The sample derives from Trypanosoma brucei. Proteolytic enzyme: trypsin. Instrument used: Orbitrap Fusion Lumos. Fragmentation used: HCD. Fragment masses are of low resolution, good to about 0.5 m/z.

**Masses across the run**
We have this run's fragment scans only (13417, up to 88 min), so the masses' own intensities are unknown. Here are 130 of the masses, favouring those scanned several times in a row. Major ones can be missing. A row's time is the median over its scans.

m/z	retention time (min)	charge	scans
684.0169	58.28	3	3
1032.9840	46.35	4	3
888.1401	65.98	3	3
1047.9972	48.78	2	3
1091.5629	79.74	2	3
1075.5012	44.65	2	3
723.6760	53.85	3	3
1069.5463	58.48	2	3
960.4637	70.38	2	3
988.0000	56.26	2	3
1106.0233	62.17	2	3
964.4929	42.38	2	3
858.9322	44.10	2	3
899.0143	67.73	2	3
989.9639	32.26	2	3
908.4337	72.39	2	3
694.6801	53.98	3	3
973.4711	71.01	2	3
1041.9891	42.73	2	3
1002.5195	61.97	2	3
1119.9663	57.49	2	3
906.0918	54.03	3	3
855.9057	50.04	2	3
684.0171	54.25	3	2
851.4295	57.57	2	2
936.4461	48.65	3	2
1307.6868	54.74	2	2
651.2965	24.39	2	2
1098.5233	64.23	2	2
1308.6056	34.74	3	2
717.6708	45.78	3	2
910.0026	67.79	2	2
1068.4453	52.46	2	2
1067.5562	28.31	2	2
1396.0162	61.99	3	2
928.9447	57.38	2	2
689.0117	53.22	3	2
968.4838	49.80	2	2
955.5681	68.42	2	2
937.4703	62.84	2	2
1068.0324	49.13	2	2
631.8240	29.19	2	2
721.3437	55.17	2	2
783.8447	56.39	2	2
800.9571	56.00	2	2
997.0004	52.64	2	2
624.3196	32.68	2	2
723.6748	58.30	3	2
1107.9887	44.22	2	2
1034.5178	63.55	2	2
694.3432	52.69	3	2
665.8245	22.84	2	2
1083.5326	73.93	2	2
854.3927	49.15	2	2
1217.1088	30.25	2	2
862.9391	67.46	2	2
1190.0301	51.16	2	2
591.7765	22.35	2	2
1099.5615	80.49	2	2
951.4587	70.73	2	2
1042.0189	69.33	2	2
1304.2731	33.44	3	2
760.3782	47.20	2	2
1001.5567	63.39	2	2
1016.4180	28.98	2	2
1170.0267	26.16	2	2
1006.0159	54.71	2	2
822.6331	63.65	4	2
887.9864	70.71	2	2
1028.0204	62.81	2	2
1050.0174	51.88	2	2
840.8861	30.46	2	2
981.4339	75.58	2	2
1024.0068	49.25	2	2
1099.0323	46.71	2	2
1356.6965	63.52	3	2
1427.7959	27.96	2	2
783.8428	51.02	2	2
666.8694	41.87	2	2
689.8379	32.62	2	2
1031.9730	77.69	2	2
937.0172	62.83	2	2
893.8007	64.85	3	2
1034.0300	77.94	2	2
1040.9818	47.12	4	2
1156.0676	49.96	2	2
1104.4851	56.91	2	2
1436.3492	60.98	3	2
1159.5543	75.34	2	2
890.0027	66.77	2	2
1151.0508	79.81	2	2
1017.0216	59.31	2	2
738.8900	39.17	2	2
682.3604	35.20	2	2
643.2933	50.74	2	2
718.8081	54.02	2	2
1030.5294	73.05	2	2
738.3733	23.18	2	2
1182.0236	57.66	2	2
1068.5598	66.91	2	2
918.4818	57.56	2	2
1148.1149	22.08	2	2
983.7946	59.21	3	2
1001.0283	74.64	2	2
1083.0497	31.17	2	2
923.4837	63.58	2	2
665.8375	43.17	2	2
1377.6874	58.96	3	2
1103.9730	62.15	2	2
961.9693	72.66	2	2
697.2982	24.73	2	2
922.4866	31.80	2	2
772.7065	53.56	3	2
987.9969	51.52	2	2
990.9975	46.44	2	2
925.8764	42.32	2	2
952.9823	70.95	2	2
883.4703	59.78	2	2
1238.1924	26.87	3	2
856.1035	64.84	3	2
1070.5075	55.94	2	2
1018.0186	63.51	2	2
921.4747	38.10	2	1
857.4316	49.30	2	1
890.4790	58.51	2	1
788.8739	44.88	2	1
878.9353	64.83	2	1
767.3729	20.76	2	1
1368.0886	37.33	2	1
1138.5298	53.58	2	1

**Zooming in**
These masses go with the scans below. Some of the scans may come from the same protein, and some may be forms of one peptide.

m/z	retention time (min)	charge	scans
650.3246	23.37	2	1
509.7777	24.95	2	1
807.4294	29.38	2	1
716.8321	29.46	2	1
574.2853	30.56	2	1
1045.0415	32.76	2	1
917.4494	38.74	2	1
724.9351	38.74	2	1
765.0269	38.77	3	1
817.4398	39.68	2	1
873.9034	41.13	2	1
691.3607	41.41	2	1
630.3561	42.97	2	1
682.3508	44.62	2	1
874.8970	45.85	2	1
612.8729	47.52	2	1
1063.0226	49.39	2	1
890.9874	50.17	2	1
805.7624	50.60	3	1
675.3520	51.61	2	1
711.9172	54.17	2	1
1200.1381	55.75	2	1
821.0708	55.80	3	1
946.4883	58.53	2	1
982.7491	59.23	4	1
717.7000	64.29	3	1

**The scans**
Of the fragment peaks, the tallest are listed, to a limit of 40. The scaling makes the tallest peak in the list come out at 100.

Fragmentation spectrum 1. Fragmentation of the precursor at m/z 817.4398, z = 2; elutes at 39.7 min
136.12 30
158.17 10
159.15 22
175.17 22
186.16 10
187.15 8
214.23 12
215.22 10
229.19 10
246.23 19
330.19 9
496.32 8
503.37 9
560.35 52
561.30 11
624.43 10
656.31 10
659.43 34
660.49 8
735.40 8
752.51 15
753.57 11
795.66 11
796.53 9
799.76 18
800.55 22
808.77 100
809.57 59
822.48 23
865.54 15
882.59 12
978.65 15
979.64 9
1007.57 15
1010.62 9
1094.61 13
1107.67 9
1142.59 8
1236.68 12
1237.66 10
Annotation: 136.12 (Imm-Y); 158.17 (y1-NH3); 175.17 (y1); 214.23 (a2 or y2-H2O); 496.32 (y4); 624.43 (y5); 656.31 (b5); 735.40 (y6-NH3); 752.51 (y6 or b6-NH3); 808.77 (parent-H2O++); 865.54 (y7); 882.59 (b7); 978.65 (y8); 979.64 (y8 M+1); 1010.62 (b8); 1107.67 (y9); 1236.68 (y10); 1237.66 (y10 M+1)
Candidate peptides: {"QLREELLQQTYGR": "confident"}
Protein: Methyltransferase type 11 domain-containing protein (Tb09.211.4740, Q38D36)

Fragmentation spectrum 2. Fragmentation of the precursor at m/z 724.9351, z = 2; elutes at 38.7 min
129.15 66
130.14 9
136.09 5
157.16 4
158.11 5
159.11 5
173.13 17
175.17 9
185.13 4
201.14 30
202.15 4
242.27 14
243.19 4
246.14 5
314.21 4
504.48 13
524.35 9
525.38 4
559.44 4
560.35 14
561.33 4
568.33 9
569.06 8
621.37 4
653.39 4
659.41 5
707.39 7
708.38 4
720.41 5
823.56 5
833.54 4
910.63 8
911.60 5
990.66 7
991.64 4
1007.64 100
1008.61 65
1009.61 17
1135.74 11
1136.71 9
Annotation: 157.16 (y1-H2O); 158.11 (y1-NH3); 173.13 (a2); 175.17 (y1); 201.14 (b2); 314.21 (b3); 504.48 (y9++); 524.35 (y4); 525.38 (y4 M+1); 559.44 (y10-H2O++); 568.33 (y10++); 653.39 (y5); 823.56 (y7); 910.63 (y8); 911.60 (y8 M+1); 990.66 (y9-NH3); 991.64 (y9-NH3 M+1); 1007.64 (y9); 1008.61 (y9 M+1); 1135.74 (y10); 1136.71 (y10 M+1)
Candidate peptides: {"SLIKPSVAEHVLR": "confident"}
Protein: Endonuclease/exonuclease/phosphatase domain-containing protein (Tb09.160.2280, Q38FG5)

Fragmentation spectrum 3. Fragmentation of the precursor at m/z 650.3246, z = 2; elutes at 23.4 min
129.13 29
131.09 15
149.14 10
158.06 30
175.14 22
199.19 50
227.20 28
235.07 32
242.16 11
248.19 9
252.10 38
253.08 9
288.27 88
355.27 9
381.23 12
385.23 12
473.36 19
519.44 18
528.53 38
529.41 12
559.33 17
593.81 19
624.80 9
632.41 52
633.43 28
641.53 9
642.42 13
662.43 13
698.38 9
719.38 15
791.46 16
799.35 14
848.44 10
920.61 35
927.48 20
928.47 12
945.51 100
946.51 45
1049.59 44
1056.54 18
Annotation: 129.13 (y1-H2O); 199.19 (a2); 227.20 (b2); 248.19 (y2); 355.27 (b3); 385.23 (y3); 473.36 (y8++); 559.33 (y5); 593.81 (y10++); 641.53 (parent-H2O++); 719.38 (y6); 848.44 (y7); 927.48 (y8-H2O); 928.47 (y8-H2O M+1); 945.51 (y8); 946.51 (y8 M+1); 1056.54 (y9-NH3)
Candidate peptides: {"LLQPEC[+57.0215]SSHTK": "confident"}
Protein: Uncharacterized protein (Tb03.30P12.1020, Q57ZA6)

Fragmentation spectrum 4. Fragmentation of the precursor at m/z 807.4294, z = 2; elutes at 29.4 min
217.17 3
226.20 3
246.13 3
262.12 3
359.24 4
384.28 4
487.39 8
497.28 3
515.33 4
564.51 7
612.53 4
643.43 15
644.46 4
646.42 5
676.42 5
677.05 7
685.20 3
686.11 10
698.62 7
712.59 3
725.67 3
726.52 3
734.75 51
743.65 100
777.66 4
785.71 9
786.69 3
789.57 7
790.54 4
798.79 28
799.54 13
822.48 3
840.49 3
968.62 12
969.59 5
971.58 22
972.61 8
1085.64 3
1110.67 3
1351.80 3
Annotation: 246.13 (b3); 262.12 (y2); 487.39 (y4); 643.43 (y5); 644.46 (y5 M+1); 646.42 (b6); 685.20 (y11++); 734.75 (b13++); 743.65 (b7); 798.79 (parent-H2O++); 968.62 (y8); 969.59 (y8 M+1); 971.58 (b9); 972.61 (b9 M+1); 1110.67 (b10-NH3); 1351.80 (y11-NH3)
Candidate peptides: {"SGTPFRPLDRPQDK": "confident"}
Protein: Uncharacterized protein (Tb09.160.0760, Q38FW3)

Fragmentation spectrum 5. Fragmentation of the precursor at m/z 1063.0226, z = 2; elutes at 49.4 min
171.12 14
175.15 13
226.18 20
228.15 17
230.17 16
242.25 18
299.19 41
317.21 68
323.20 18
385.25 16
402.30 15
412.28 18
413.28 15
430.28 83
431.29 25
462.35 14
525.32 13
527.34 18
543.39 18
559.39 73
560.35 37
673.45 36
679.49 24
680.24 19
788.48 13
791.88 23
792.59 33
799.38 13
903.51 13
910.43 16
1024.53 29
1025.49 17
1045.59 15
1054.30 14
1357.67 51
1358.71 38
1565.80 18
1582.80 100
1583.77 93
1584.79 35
Annotation: 171.12 (b2-H2O); 299.19 (b3-H2O); 317.21 (b3); 402.30 (a4); 412.28 (b4-H2O); 430.28 (b4); 431.29 (b4 M+1); 462.35 (y4); 525.32 (b5-H2O); 543.39 (b5); 559.39 (y5); 673.45 (y6); 679.49 (b7-H2O or y12++); 788.48 (y7); 791.88 (y15++); 903.51 (y8); 1054.30 (parent-H2O++); 1357.67 (y12); 1358.71 (y12 M+1); 1565.80 (y15-NH3); 1582.80 (y15); 1583.77 (y15 M+1)
Candidate peptides: {"STQLLPGAPQNDDDNPPFAK": "probable"}
Protein: Uncharacterized protein (Tb03.30P12.1020, Q57ZA6)

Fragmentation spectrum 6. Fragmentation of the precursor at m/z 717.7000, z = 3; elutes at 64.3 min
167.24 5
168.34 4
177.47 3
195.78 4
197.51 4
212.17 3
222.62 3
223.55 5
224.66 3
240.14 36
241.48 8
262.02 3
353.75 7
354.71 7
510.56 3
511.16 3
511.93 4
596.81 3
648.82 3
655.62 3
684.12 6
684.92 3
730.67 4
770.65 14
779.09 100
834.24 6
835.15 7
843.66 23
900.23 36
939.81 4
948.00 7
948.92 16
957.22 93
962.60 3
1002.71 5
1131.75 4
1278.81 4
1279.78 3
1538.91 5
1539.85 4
Annotation: 222.62 (y3++); 511.16 (y8++); 648.82 (y10++); 684.12 (y16+++); 770.65 (y12-NH3++); 779.09 (y12++); 843.66 (y13++); 900.23 (y14++); 948.00 (y15-H2O++); 948.92 (y15-NH3++); 957.22 (y15++)
Candidate peptides: {"THNLEPYFESFINN[+0.9840]LRR": "possible", "THNLEPYFESFIN[+0.9840]NLRR": "unlikely"}
Protein: Keratin, type II cytoskeletal 1 (KRT1, P04264, Homo sapiens) (or a close relative), a common contaminant

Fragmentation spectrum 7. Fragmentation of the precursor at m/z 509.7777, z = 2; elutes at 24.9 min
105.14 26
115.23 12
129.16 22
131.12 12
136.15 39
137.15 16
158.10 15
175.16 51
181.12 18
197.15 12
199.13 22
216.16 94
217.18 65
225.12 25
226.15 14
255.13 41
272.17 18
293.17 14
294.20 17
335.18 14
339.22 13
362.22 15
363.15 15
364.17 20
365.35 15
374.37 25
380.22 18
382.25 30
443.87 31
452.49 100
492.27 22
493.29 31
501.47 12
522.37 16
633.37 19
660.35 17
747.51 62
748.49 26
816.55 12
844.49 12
Annotation: 136.15 (Imm-Y); 158.10 (y1-NH3); 175.16 (y1); 255.13 (b2-NH3); 272.17 (b2); 374.37 (y6++); 452.49 (y7++); 522.37 (y4); 633.37 (y5-NH3); 660.35 (b5); 747.51 (y6); 748.49 (y6 M+1); 844.49 (b7)
Candidate peptides: {"DRPQYLAR": "confident"}
Protein: Uncharacterized protein (Tb09.160.4750, Q38ET1)

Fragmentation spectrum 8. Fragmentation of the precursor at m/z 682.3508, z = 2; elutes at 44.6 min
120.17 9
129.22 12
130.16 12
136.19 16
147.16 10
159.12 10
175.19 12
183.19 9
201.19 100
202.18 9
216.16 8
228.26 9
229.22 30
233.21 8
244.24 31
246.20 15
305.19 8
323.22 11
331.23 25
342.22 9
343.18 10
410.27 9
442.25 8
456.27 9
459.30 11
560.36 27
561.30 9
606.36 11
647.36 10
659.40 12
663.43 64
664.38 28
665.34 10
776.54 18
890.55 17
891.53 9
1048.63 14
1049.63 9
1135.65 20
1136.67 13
Annotation: 120.17 (Imm-F); 129.22 (y1-H2O); 147.16 (y1); 201.19 (a2); 229.22 (b2); 244.24 (y2); 331.23 (y3); 442.25 (y4-NH3); 456.27 (b5-H2O); 459.30 (y4); 560.36 (a6); 606.36 (y5); 663.43 (y6); 664.38 (y6 M+1); 776.54 (y7); 890.55 (y8); 891.53 (y8 M+1); 1048.63 (y10); 1049.63 (y10 M+1); 1135.65 (y11); 1136.67 (y11 M+1)
Candidate peptides: {"DLSGTNIGFQSPK": "confident"}
Protein: Uncharacterized protein (Tb03.30P12.1020, Q57ZA6)

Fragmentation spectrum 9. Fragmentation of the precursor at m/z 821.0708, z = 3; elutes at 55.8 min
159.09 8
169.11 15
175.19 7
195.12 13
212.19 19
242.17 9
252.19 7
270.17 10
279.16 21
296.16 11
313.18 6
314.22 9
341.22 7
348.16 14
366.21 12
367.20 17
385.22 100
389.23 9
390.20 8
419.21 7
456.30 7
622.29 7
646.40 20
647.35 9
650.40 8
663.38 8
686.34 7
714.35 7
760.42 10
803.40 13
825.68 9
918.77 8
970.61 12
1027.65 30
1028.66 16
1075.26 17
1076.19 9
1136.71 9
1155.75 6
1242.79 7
Annotation: 159.09 (Imm-W); 175.19 (y1); 195.12 (b2-NH3); 212.19 (b2); 270.17 (y2-H2O); 296.16 (b3-NH3); 313.18 (b3); 622.29 (y11++); 646.40 (y5); 647.35 (y5 M+1); 686.34 (y12++); 760.42 (y6); 825.68 (y14++); 918.77 (y15++); 970.61 (y8); 1027.65 (y9); 1028.66 (y9 M+1); 1075.26 (y18++); 1155.75 (y10); 1242.79 (y11)
Candidate peptides: {"NPTPSEWYDESKGPLNPNFLR": "confident"}
Protein: Uncharacterized protein (Tb05.45E22.420, Q57Z37)

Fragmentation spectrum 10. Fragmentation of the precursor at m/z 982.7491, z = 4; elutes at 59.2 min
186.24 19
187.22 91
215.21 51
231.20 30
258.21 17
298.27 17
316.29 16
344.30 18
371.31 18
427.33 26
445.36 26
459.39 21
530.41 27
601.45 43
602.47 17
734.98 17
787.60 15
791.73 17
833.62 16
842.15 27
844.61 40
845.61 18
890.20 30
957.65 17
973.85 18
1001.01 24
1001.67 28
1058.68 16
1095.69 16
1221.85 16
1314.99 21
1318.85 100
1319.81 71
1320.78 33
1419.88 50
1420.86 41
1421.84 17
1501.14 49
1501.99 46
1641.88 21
Annotation: 187.22 (a2); 215.21 (b2); 298.27 (b3-H2O); 316.29 (b3); 344.30 (b6++); 427.33 (b4-H2O); 445.36 (b4); 459.39 (y4); 530.41 (y5); 601.45 (y6); 602.47 (y6 M+1); 787.60 (y8); 842.15 (y24-H2O+++ or y24-NH3+++); 844.61 (y9); 845.61 (y9 M+1); 957.65 (y10); 1001.01 (y19++ or y28+++); 1058.68 (y11); 1221.85 (y12); 1314.99 (y25++); 1318.85 (y13); 1319.81 (y13 M+1); 1419.88 (y14); 1420.86 (y14 M+1); 1501.14 (y28++)
Candidate peptides: {"TLTEIEQLPFQSTHNTSDESHITPYTLGSVAAGVQR": "probable"}
Protein: Enoyl-CoA hydratase/isomerase domain-containing protein (Tb11.01.1910, Q383R4)

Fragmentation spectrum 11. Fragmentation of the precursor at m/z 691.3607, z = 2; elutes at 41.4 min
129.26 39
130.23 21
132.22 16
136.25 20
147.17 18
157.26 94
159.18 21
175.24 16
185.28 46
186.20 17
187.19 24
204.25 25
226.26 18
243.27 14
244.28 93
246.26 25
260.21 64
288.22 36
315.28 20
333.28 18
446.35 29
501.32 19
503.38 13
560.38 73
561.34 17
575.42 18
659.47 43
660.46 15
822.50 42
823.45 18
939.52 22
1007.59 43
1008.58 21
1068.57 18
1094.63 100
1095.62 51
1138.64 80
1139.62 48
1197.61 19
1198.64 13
Annotation: 129.26 (y1-H2O); 147.17 (y1); 187.19 (y2-NH3); 204.25 (y2); 226.26 (b2-H2O); 244.28 (b2); 315.28 (y3-NH3); 446.35 (y4); 575.42 (b5-H2O); 1138.64 (y10); 1139.62 (y10 M+1)
Candidate peptides: {"DQLHVDLDNKGK": "likely"}

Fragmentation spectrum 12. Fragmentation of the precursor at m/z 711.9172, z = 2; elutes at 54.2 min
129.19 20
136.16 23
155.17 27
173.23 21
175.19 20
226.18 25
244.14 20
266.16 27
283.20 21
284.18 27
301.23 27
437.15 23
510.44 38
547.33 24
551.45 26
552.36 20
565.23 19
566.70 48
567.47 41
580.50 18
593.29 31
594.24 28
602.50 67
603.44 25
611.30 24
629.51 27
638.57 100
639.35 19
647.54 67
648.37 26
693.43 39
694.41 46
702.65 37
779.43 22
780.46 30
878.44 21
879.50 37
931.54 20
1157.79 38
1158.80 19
Annotation: 175.19 (y1); 266.16 (b2); 702.65 (parent-H2O++); 931.54 (y8); 1157.79 (y10); 1158.80 (y10 M+1)
Candidate peptides: {"HQLLLQSPFALR": "probable"}
Protein: Enoyl-CoA hydratase/isomerase domain-containing protein (Tb11.01.1910, Q383R4)

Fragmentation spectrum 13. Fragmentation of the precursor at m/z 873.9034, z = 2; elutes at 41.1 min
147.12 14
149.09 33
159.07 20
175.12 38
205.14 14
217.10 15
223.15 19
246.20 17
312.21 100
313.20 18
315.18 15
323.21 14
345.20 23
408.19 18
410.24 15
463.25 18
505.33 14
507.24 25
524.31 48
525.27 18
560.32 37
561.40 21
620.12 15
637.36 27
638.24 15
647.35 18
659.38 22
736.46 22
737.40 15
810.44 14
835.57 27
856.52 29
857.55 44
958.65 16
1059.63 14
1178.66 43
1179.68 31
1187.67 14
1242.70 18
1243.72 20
Annotation: 175.12 (y1); 217.10 (b2); 312.21 (y2); 345.20 (b3); 410.24 (y3-NH3); 505.33 (b4); 507.24 (y4-NH3); 524.31 (y4); 525.27 (y4 M+1); 637.36 (y5); 638.24 (y5 M+1); 736.46 (y6); 835.57 (y7); 1242.70 (y10)
Candidate peptides: {"TDQC[+57.0215]PYM[+15.9949]VVLPDHR": "confident"}
Protein: Uncharacterized protein (Tb09.160.0760, Q38FW3)

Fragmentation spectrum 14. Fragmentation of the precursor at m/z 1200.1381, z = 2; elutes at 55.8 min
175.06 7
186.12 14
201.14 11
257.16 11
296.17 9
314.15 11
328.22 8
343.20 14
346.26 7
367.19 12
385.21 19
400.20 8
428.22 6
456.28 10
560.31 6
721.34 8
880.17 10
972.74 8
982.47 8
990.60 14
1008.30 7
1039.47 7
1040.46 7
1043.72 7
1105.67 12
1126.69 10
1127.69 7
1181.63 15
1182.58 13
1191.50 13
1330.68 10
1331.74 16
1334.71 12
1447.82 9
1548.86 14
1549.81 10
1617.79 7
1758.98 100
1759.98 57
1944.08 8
Annotation: 175.06 (y1); 201.14 (b2); 257.16 (y2-NH3); 296.17 (b3-H2O); 314.15 (b3); 367.19 (b4-H2O); 385.21 (b4); 428.22 (a5); 456.28 (b5); 721.34 (b8-NH3); 880.17 (y16++); 972.74 (y18++); 990.60 (y9); 1008.30 (y19++); 1043.72 (y20++); 1105.67 (y10); 1126.69 (y22-H2O++); 1191.50 (parent-H2O++); 1334.71 (y12); 1447.82 (y13); 1548.86 (y14); 1549.81 (y14 M+1); 1758.98 (y16); 1759.98 (y16 M+1); 1944.08 (y18)
Candidate peptides: {"EAIAAGKPITLNDDVMNATSLVR": "confident"}
Protein: Uncharacterized protein (Tb09.160.4750, Q38ET1)

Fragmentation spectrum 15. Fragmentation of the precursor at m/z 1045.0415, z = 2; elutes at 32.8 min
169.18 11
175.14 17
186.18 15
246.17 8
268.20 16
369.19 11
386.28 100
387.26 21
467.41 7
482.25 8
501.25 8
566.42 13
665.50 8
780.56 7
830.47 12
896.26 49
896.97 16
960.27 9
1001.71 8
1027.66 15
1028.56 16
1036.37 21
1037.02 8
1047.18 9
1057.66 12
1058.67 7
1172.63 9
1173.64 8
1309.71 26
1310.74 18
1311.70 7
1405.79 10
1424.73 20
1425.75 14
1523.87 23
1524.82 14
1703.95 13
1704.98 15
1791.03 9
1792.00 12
Annotation: 175.14 (y1); 369.19 (y3-NH3); 386.28 (y3); 387.26 (y3 M+1); 467.41 (b5); 501.25 (y4); 566.42 (b6); 665.50 (b7); 780.56 (b8); 830.47 (y7); 896.26 (y16++); 960.27 (y17++); 1036.37 (parent-H2O++); 1037.02 (parent-NH3++); 1057.66 (y9); 1058.67 (y9 M+1); 1172.63 (y10); 1173.64 (y10 M+1); 1309.71 (y11); 1310.74 (y11 M+1); 1424.73 (y12); 1425.75 (y12 M+1); 1523.87 (y13); 1524.82 (y13 M+1); 1703.95 (b16); 1704.98 (b16 M+1); 1791.03 (y16); 1792.00 (y16 M+1)
Candidate peptides: {"LGKPAVVDHDNITVEDPNR": "confident"}
Protein: Uncharacterized protein (Tb09.160.4750, Q38ET1)

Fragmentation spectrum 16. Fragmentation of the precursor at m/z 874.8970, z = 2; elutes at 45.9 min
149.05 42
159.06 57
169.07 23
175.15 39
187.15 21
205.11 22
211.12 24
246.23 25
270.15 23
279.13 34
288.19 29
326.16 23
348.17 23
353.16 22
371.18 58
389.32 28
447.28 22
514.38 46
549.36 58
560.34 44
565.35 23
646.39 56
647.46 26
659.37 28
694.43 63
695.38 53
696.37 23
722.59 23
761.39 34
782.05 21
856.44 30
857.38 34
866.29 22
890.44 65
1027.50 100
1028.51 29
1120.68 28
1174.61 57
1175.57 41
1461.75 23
Annotation: 175.15 (y1); 246.23 (y2); 270.15 (b2-H2O); 288.19 (b2); 371.18 (b3-H2O); 389.32 (b3); 447.28 (y4); 514.38 (y9++); 646.39 (y6); 647.46 (y6 M+1); 694.43 (a5); 722.59 (y12-H2O++ or b5); 761.39 (y7); 782.05 (y13++); 890.44 (y8); 1027.50 (y9); 1028.51 (y9 M+1); 1174.61 (y10); 1175.57 (y10 M+1); 1461.75 (y12)
Candidate peptides: {"WTTWFHEDAQSNAR": "confident"}
Protein: Endonuclease/exonuclease/phosphatase domain-containing protein (Tb09.160.2280, Q38FG5)

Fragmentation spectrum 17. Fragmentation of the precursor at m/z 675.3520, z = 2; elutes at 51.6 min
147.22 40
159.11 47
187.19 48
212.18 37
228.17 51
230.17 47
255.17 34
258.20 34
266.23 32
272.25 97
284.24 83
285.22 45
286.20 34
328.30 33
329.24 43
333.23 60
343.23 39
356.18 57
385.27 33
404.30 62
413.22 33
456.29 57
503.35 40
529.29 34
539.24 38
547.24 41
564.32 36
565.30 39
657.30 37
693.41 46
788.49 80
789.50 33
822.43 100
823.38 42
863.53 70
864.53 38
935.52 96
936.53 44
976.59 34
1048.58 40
Annotation: 272.25 (y2); 284.24 (b3-H2O); 564.32 (y4); 693.41 (y5); 822.43 (y6); 823.38 (y6 M+1); 935.52 (y7); 936.53 (y7 M+1); 1048.58 (y8)
Candidate peptides: {"LSTLLEEYEPR": "confident"}
Protein: Uncharacterized protein (Tb03.30P12.1020, Q57ZA6)

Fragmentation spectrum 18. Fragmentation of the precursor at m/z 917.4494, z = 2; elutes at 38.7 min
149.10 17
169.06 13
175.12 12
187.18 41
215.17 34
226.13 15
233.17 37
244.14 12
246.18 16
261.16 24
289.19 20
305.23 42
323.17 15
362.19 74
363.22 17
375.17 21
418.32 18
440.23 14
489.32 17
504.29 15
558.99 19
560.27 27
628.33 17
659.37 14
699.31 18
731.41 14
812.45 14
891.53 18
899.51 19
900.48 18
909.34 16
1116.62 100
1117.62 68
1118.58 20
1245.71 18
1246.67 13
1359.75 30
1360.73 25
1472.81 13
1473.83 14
Annotation: 187.18 (a2); 215.17 (b2); 305.23 (y3); 362.19 (b3); 363.22 (b3 M+1); 418.32 (y4); 489.32 (y5); 558.99 (y10++); 731.41 (y7); 891.53 (y8); 1116.62 (y10); 1117.62 (y10 M+1); 1245.71 (y11); 1246.67 (y11 M+1); 1359.75 (y12); 1360.73 (y12 M+1); 1472.81 (y13); 1473.83 (y13 M+1)
Candidate peptides: {"TIM[+15.9949]INEPQC[+57.0215]NQALSAK": "confident"}
Protein: Enoyl-CoA hydratase/isomerase domain-containing protein (Tb11.01.1910, Q383R4)

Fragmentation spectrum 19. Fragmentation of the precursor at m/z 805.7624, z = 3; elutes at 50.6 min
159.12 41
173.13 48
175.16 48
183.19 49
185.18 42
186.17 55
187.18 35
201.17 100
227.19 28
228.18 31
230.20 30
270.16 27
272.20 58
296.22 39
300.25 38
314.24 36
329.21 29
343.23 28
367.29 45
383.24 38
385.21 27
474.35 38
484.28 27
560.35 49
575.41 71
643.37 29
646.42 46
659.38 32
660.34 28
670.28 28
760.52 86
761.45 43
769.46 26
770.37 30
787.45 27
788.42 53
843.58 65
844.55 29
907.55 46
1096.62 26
Relative to scan 14, this peptide measures about 16.00 Da heavier. Shared peaks include scan 14's b2, b3, b4 and y1.
Annotation: 173.13 (a2); 175.16 (y1); 201.17 (b2); 296.22 (b3-H2O); 314.24 (b3); 367.29 (b4-H2O); 385.21 (b4); 474.35 (y4); 575.41 (y5); 646.42 (y6); 760.52 (y7); 761.45 (y7 M+1); 907.55 (y8)
Candidate peptides: {"EAIAAGKPITLNDDVM[+15.9949]NATSLVR": "probable"}
Protein: Uncharacterized protein (Tb09.160.4750, Q38ET1)

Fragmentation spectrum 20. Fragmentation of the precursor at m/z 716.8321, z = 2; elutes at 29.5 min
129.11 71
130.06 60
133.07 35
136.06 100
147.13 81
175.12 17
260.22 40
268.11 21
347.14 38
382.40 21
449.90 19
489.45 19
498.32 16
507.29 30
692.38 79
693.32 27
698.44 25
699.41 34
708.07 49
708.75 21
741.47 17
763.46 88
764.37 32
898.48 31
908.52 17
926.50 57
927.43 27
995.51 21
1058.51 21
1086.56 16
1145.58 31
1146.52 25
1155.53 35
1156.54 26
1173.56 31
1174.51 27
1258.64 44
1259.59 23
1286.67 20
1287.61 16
Annotation: 129.11 (y1-H2O); 136.06 (Imm-Y); 147.13 (y1); 260.22 (y2); 268.11 (b2-NH3); 347.14 (y3); 382.40 (b6++); 507.29 (y4); 692.38 (b5); 693.32 (b5 M+1); 708.07 (parent-H2O++); 741.47 (y6); 763.46 (b6); 764.37 (b6 M+1); 908.52 (b7-H2O); 926.50 (b7); 927.43 (b7 M+1); 1058.51 (a8); 1086.56 (b8); 1155.53 (b9-H2O); 1156.54 (b9-H2O M+1); 1173.56 (b9); 1174.51 (b9 M+1); 1286.67 (b10 or y10-H2O)
Candidate peptides: {"QREYDAYC[+57.0215]SLK": "confident"}
Protein: Enoyl-CoA hydratase/isomerase domain-containing protein (Tb11.01.1910, Q383R4)

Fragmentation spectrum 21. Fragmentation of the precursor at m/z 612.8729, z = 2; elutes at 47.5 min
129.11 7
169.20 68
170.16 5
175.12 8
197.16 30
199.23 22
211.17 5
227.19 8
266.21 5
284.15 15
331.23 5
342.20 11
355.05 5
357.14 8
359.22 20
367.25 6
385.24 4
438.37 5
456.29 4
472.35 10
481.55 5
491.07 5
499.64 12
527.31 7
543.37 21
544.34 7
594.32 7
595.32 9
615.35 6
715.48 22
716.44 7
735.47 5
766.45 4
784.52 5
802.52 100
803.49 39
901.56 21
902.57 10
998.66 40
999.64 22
Annotation: 175.12 (y1); 199.23 (a2); 227.19 (b2); 342.20 (y3-NH3); 359.22 (y3); 472.35 (y4); 499.64 (y10++); 543.37 (y5); 544.34 (y5 M+1); 715.48 (y7); 716.44 (y7 M+1); 735.47 (b8-H2O); 784.52 (y8-H2O); 802.52 (y8); 803.49 (y8 M+1); 901.56 (y9); 902.57 (y9 M+1); 998.66 (y10); 999.64 (y10 M+1)
Candidate peptides: {"LLPVSTAAIPSR": "confident"}
Protein: Uncharacterized protein (Tb09.160.4750, Q38ET1)

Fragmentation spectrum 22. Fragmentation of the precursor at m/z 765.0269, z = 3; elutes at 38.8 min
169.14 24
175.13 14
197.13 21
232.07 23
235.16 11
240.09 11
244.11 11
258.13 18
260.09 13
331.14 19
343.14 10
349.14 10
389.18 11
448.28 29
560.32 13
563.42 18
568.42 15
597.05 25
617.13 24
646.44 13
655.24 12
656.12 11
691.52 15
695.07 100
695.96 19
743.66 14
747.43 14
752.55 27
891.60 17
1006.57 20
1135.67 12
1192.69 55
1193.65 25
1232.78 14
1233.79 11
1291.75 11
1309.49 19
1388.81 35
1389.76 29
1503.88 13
Annotation: 175.13 (y1); 331.14 (b3-H2O); 349.14 (b3); 448.28 (b4 or y4); 563.42 (y5); 568.42 (y10++); 597.05 (y11++); 646.44 (y12++); 691.52 (y6); 695.07 (y13++); 743.66 (y14-H2O++); 752.55 (y14++); 891.60 (y8); 1006.57 (y9); 1135.67 (y10); 1192.69 (y11); 1193.65 (y11 M+1); 1291.75 (y12); 1388.81 (y13); 1389.76 (y13 M+1); 1503.88 (y14)
Candidate peptides: {"TSC[+57.0215]VENVDPVGEDSLKDSSVR": "confident"}
Protein: Uncharacterized protein (Tb09.160.0760, Q38FW3)

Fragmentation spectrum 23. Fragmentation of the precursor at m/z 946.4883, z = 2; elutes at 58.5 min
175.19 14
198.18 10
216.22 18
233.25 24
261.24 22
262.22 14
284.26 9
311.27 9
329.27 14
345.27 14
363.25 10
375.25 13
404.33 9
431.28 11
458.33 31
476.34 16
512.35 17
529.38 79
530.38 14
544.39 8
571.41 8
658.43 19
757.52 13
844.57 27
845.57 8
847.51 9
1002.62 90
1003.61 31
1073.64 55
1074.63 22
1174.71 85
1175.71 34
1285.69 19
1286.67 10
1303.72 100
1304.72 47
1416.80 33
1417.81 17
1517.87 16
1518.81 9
Annotation: 175.19 (y1); 233.25 (a2); 261.24 (b2); 375.25 (b3); 458.33 (b4-H2O); 476.34 (b4); 512.35 (y4-NH3); 529.38 (y4); 530.38 (y4 M+1); 571.41 (b5-H2O); 658.43 (y5); 757.52 (y6); 844.57 (y7); 845.57 (y7 M+1); 1002.62 (y9); 1003.61 (y9 M+1); 1073.64 (y10); 1074.63 (y10 M+1); 1174.71 (y11); 1175.71 (y11 M+1); 1285.69 (y12-H2O); 1303.72 (y12); 1304.72 (y12 M+1); 1416.80 (y13); 1417.81 (y13 M+1); 1517.87 (y14); 1518.81 (y14 M+1)
Candidate peptides: {"LFNTLETAGTSVEPWAR": "confident"}
Protein: Enoyl-CoA hydratase/isomerase domain-containing protein (Tb11.01.1910, Q383R4)

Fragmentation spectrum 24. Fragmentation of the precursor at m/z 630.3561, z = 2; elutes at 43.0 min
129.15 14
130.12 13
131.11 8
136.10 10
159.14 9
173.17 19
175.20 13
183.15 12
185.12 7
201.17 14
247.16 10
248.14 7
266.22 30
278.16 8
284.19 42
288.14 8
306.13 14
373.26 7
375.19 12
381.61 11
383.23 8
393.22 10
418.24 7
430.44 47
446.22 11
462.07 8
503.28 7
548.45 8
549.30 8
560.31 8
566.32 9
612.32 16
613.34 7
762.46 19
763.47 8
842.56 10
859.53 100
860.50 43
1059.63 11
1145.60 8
Annotation: 136.10 (Imm-Y); 173.17 (a2); 175.20 (y1); 183.15 (b2-H2O); 201.17 (b2); 284.19 (b3-H2O); 373.26 (a4); 381.61 (y6++); 383.23 (b4-H2O); 430.44 (y7++); 566.32 (y4); 762.46 (y6); 763.47 (y6 M+1); 842.56 (y7-NH3); 859.53 (y7); 860.50 (y7 M+1); 1059.63 (y9)
Candidate peptides: {"VTTVPPVEVYR": "confident"}
Protein: Uncharacterized protein (Tb09.160.4750, Q38ET1)

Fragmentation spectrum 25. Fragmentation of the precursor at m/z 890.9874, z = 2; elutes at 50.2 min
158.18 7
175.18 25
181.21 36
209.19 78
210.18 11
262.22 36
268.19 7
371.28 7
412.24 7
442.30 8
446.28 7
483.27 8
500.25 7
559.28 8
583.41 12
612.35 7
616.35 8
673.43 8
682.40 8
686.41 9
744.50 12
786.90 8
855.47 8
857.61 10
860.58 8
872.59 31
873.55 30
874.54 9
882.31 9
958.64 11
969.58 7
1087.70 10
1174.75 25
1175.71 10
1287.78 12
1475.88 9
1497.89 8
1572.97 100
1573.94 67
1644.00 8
Annotation: 158.18 (y1-NH3); 175.18 (y1); 181.21 (a2); 209.19 (b2); 412.24 (b8++); 446.28 (y4); 673.43 (y6); 744.50 (y7); 786.90 (y15++); 857.61 (y8); 882.31 (parent-H2O++); 958.64 (y9); 1087.70 (y10); 1174.75 (y11); 1175.71 (y11 M+1); 1287.78 (y12); 1475.88 (y14); 1572.97 (y15); 1573.94 (y15 M+1); 1644.00 (y16)
Candidate peptides: {"HAPSTLSETLAQVAVTR": "confident"}
Protein: Uncharacterized protein (Tb03.30P12.1020, Q57ZA6)

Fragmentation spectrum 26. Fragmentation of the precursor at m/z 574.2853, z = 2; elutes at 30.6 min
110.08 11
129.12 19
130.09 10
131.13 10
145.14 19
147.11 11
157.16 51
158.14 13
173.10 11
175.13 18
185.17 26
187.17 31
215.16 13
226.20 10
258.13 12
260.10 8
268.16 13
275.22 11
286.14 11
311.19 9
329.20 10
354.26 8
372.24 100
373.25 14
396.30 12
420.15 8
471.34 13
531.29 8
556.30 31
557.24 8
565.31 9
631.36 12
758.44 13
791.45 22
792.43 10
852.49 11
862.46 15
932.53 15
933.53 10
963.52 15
Annotation: 129.12 (y1-H2O); 147.11 (y1); 157.16 (a2); 185.17 (b2); 258.13 (a3 or y3-NH3); 268.16 (b3-H2O); 275.22 (y3); 286.14 (b3); 329.20 (a4); 354.26 (y4-H2O); 372.24 (y4); 373.25 (y4 M+1); 396.30 (y7++); 471.34 (y5); 565.31 (parent-H2O++); 631.36 (y6); 758.44 (b7-H2O); 791.45 (y7); 792.43 (y7 M+1); 862.46 (y8); 963.52 (y9)
Candidate peptides: {"ALTAC[+57.0215]C[+57.0215]VPGAK": "confident"}
Protein: Uncharacterized protein (Tb09.160.4750, Q38ET1)

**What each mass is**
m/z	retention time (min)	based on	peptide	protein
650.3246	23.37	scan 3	LLQPEC[+57.0215]SSHTK	Uncharacterized protein (Q57ZA6)
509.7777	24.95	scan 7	DRPQYLAR	Uncharacterized protein (Q38ET1)
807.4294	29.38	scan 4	SGTPFRPLDRPQDK	Uncharacterized protein (Q38FW3)
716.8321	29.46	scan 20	QREYDAYC[+57.0215]SLK	Enoyl-CoA hydratase/isomerase domain-containing protein (Q383R4)
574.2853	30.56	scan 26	ALTAC[+57.0215]C[+57.0215]VPGAK	Uncharacterized protein (Q38ET1)
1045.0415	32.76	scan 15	LGKPAVVDHDNITVEDPNR	Uncharacterized protein (Q38ET1)
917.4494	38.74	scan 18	TIM[+15.9949]INEPQC[+57.0215]NQALSAK	Enoyl-CoA hydratase/isomerase domain-containing protein (Q383R4)
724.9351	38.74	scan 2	SLIKPSVAEHVLR	Endonuclease/exonuclease/phosphatase domain-containing protein (Q38FG5)
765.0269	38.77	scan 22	TSC[+57.0215]VENVDPVGEDSLKDSSVR	Uncharacterized protein (Q38FW3)
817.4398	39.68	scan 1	QLREELLQQTYGR	Methyltransferase type 11 domain-containing protein (Q38D36)
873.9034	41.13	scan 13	TDQC[+57.0215]PYM[+15.9949]VVLPDHR	Uncharacterized protein (Q38FW3)
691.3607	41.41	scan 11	DQLHVDLDNKGK (uncertain)	-
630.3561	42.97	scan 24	VTTVPPVEVYR	Uncharacterized protein (Q38ET1)
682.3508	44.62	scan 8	DLSGTNIGFQSPK	Uncharacterized protein (Q57ZA6)
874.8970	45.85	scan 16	WTTWFHEDAQSNAR	Endonuclease/exonuclease/phosphatase domain-containing protein (Q38FG5)
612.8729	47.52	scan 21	LLPVSTAAIPSR	Uncharacterized protein (Q38ET1)
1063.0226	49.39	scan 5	STQLLPGAPQNDDDNPPFAK	Uncharacterized protein (Q57ZA6)
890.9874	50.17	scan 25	HAPSTLSETLAQVAVTR	Uncharacterized protein (Q57ZA6)
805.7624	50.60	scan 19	EAIAAGKPITLNDDVM[+15.9949]NATSLVR	Uncharacterized protein (Q38ET1)
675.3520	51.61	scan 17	LSTLLEEYEPR	Uncharacterized protein (Q57ZA6)
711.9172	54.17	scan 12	HQLLLQSPFALR	Enoyl-CoA hydratase/isomerase domain-containing protein (Q383R4)
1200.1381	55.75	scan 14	EAIAAGKPITLNDDVMNATSLVR	Uncharacterized protein (Q38ET1)
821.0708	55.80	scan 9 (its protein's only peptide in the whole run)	NPTPSEWYDESKGPLNPNFLR	Tb05.45E22.420 (rests on one peptide)
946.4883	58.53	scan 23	LFNTLETAGTSVEPWAR	Enoyl-CoA hydratase/isomerase domain-containing protein (Q383R4)
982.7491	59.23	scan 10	TLTEIEQLPFQSTHNTSDESHITPYTLGSVAAGVQR	Enoyl-CoA hydratase/isomerase domain-containing protein (Q383R4)
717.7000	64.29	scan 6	THNLEPYFESFINN[+0.9840]LRR (site uncertain)	KRT1 of Homo sapiens (or a close relative), a contaminant

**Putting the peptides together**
- Scans 2 and 16: 2 peptides of Endonuclease/exonuclease/phosphatase domain-containing protein (Tb09.160.2280, Q38FG5). These scans cover residues 28-40 and 352-365 of its 531 residues.
- Scans 3, 5, 8, 17 and 25: 5 peptides of Uncharacterized protein (Tb03.30P12.1020, Q57ZA6). These scans cover residues 181-197, 321-331, 450-460 and 1310-1342 of its 1572 residues.
- Scans 4, 13 and 22: 3 peptides of Uncharacterized protein (Tb09.160.0760, Q38FW3). These scans cover residues 24-44, 197-210 and 310-323 of its 407 residues.
- Scans 7, 14, 15, 19, 21, 24 and 26: 6 peptides of Uncharacterized protein (Tb09.160.4750, Q38ET1). These scans cover residues 132-150, 225-246, 360-382, 471-478 and 598-609 of its 666 residues.
- Scans 10, 12, 18, 20 and 23: 5 peptides of Enoyl-CoA hydratase/isomerase domain-containing protein (Tb11.01.1910, Q383R4). These scans cover residues 258-273, 568-603, 664-674, 802-813 and 1072-1088 of its 1211 residues.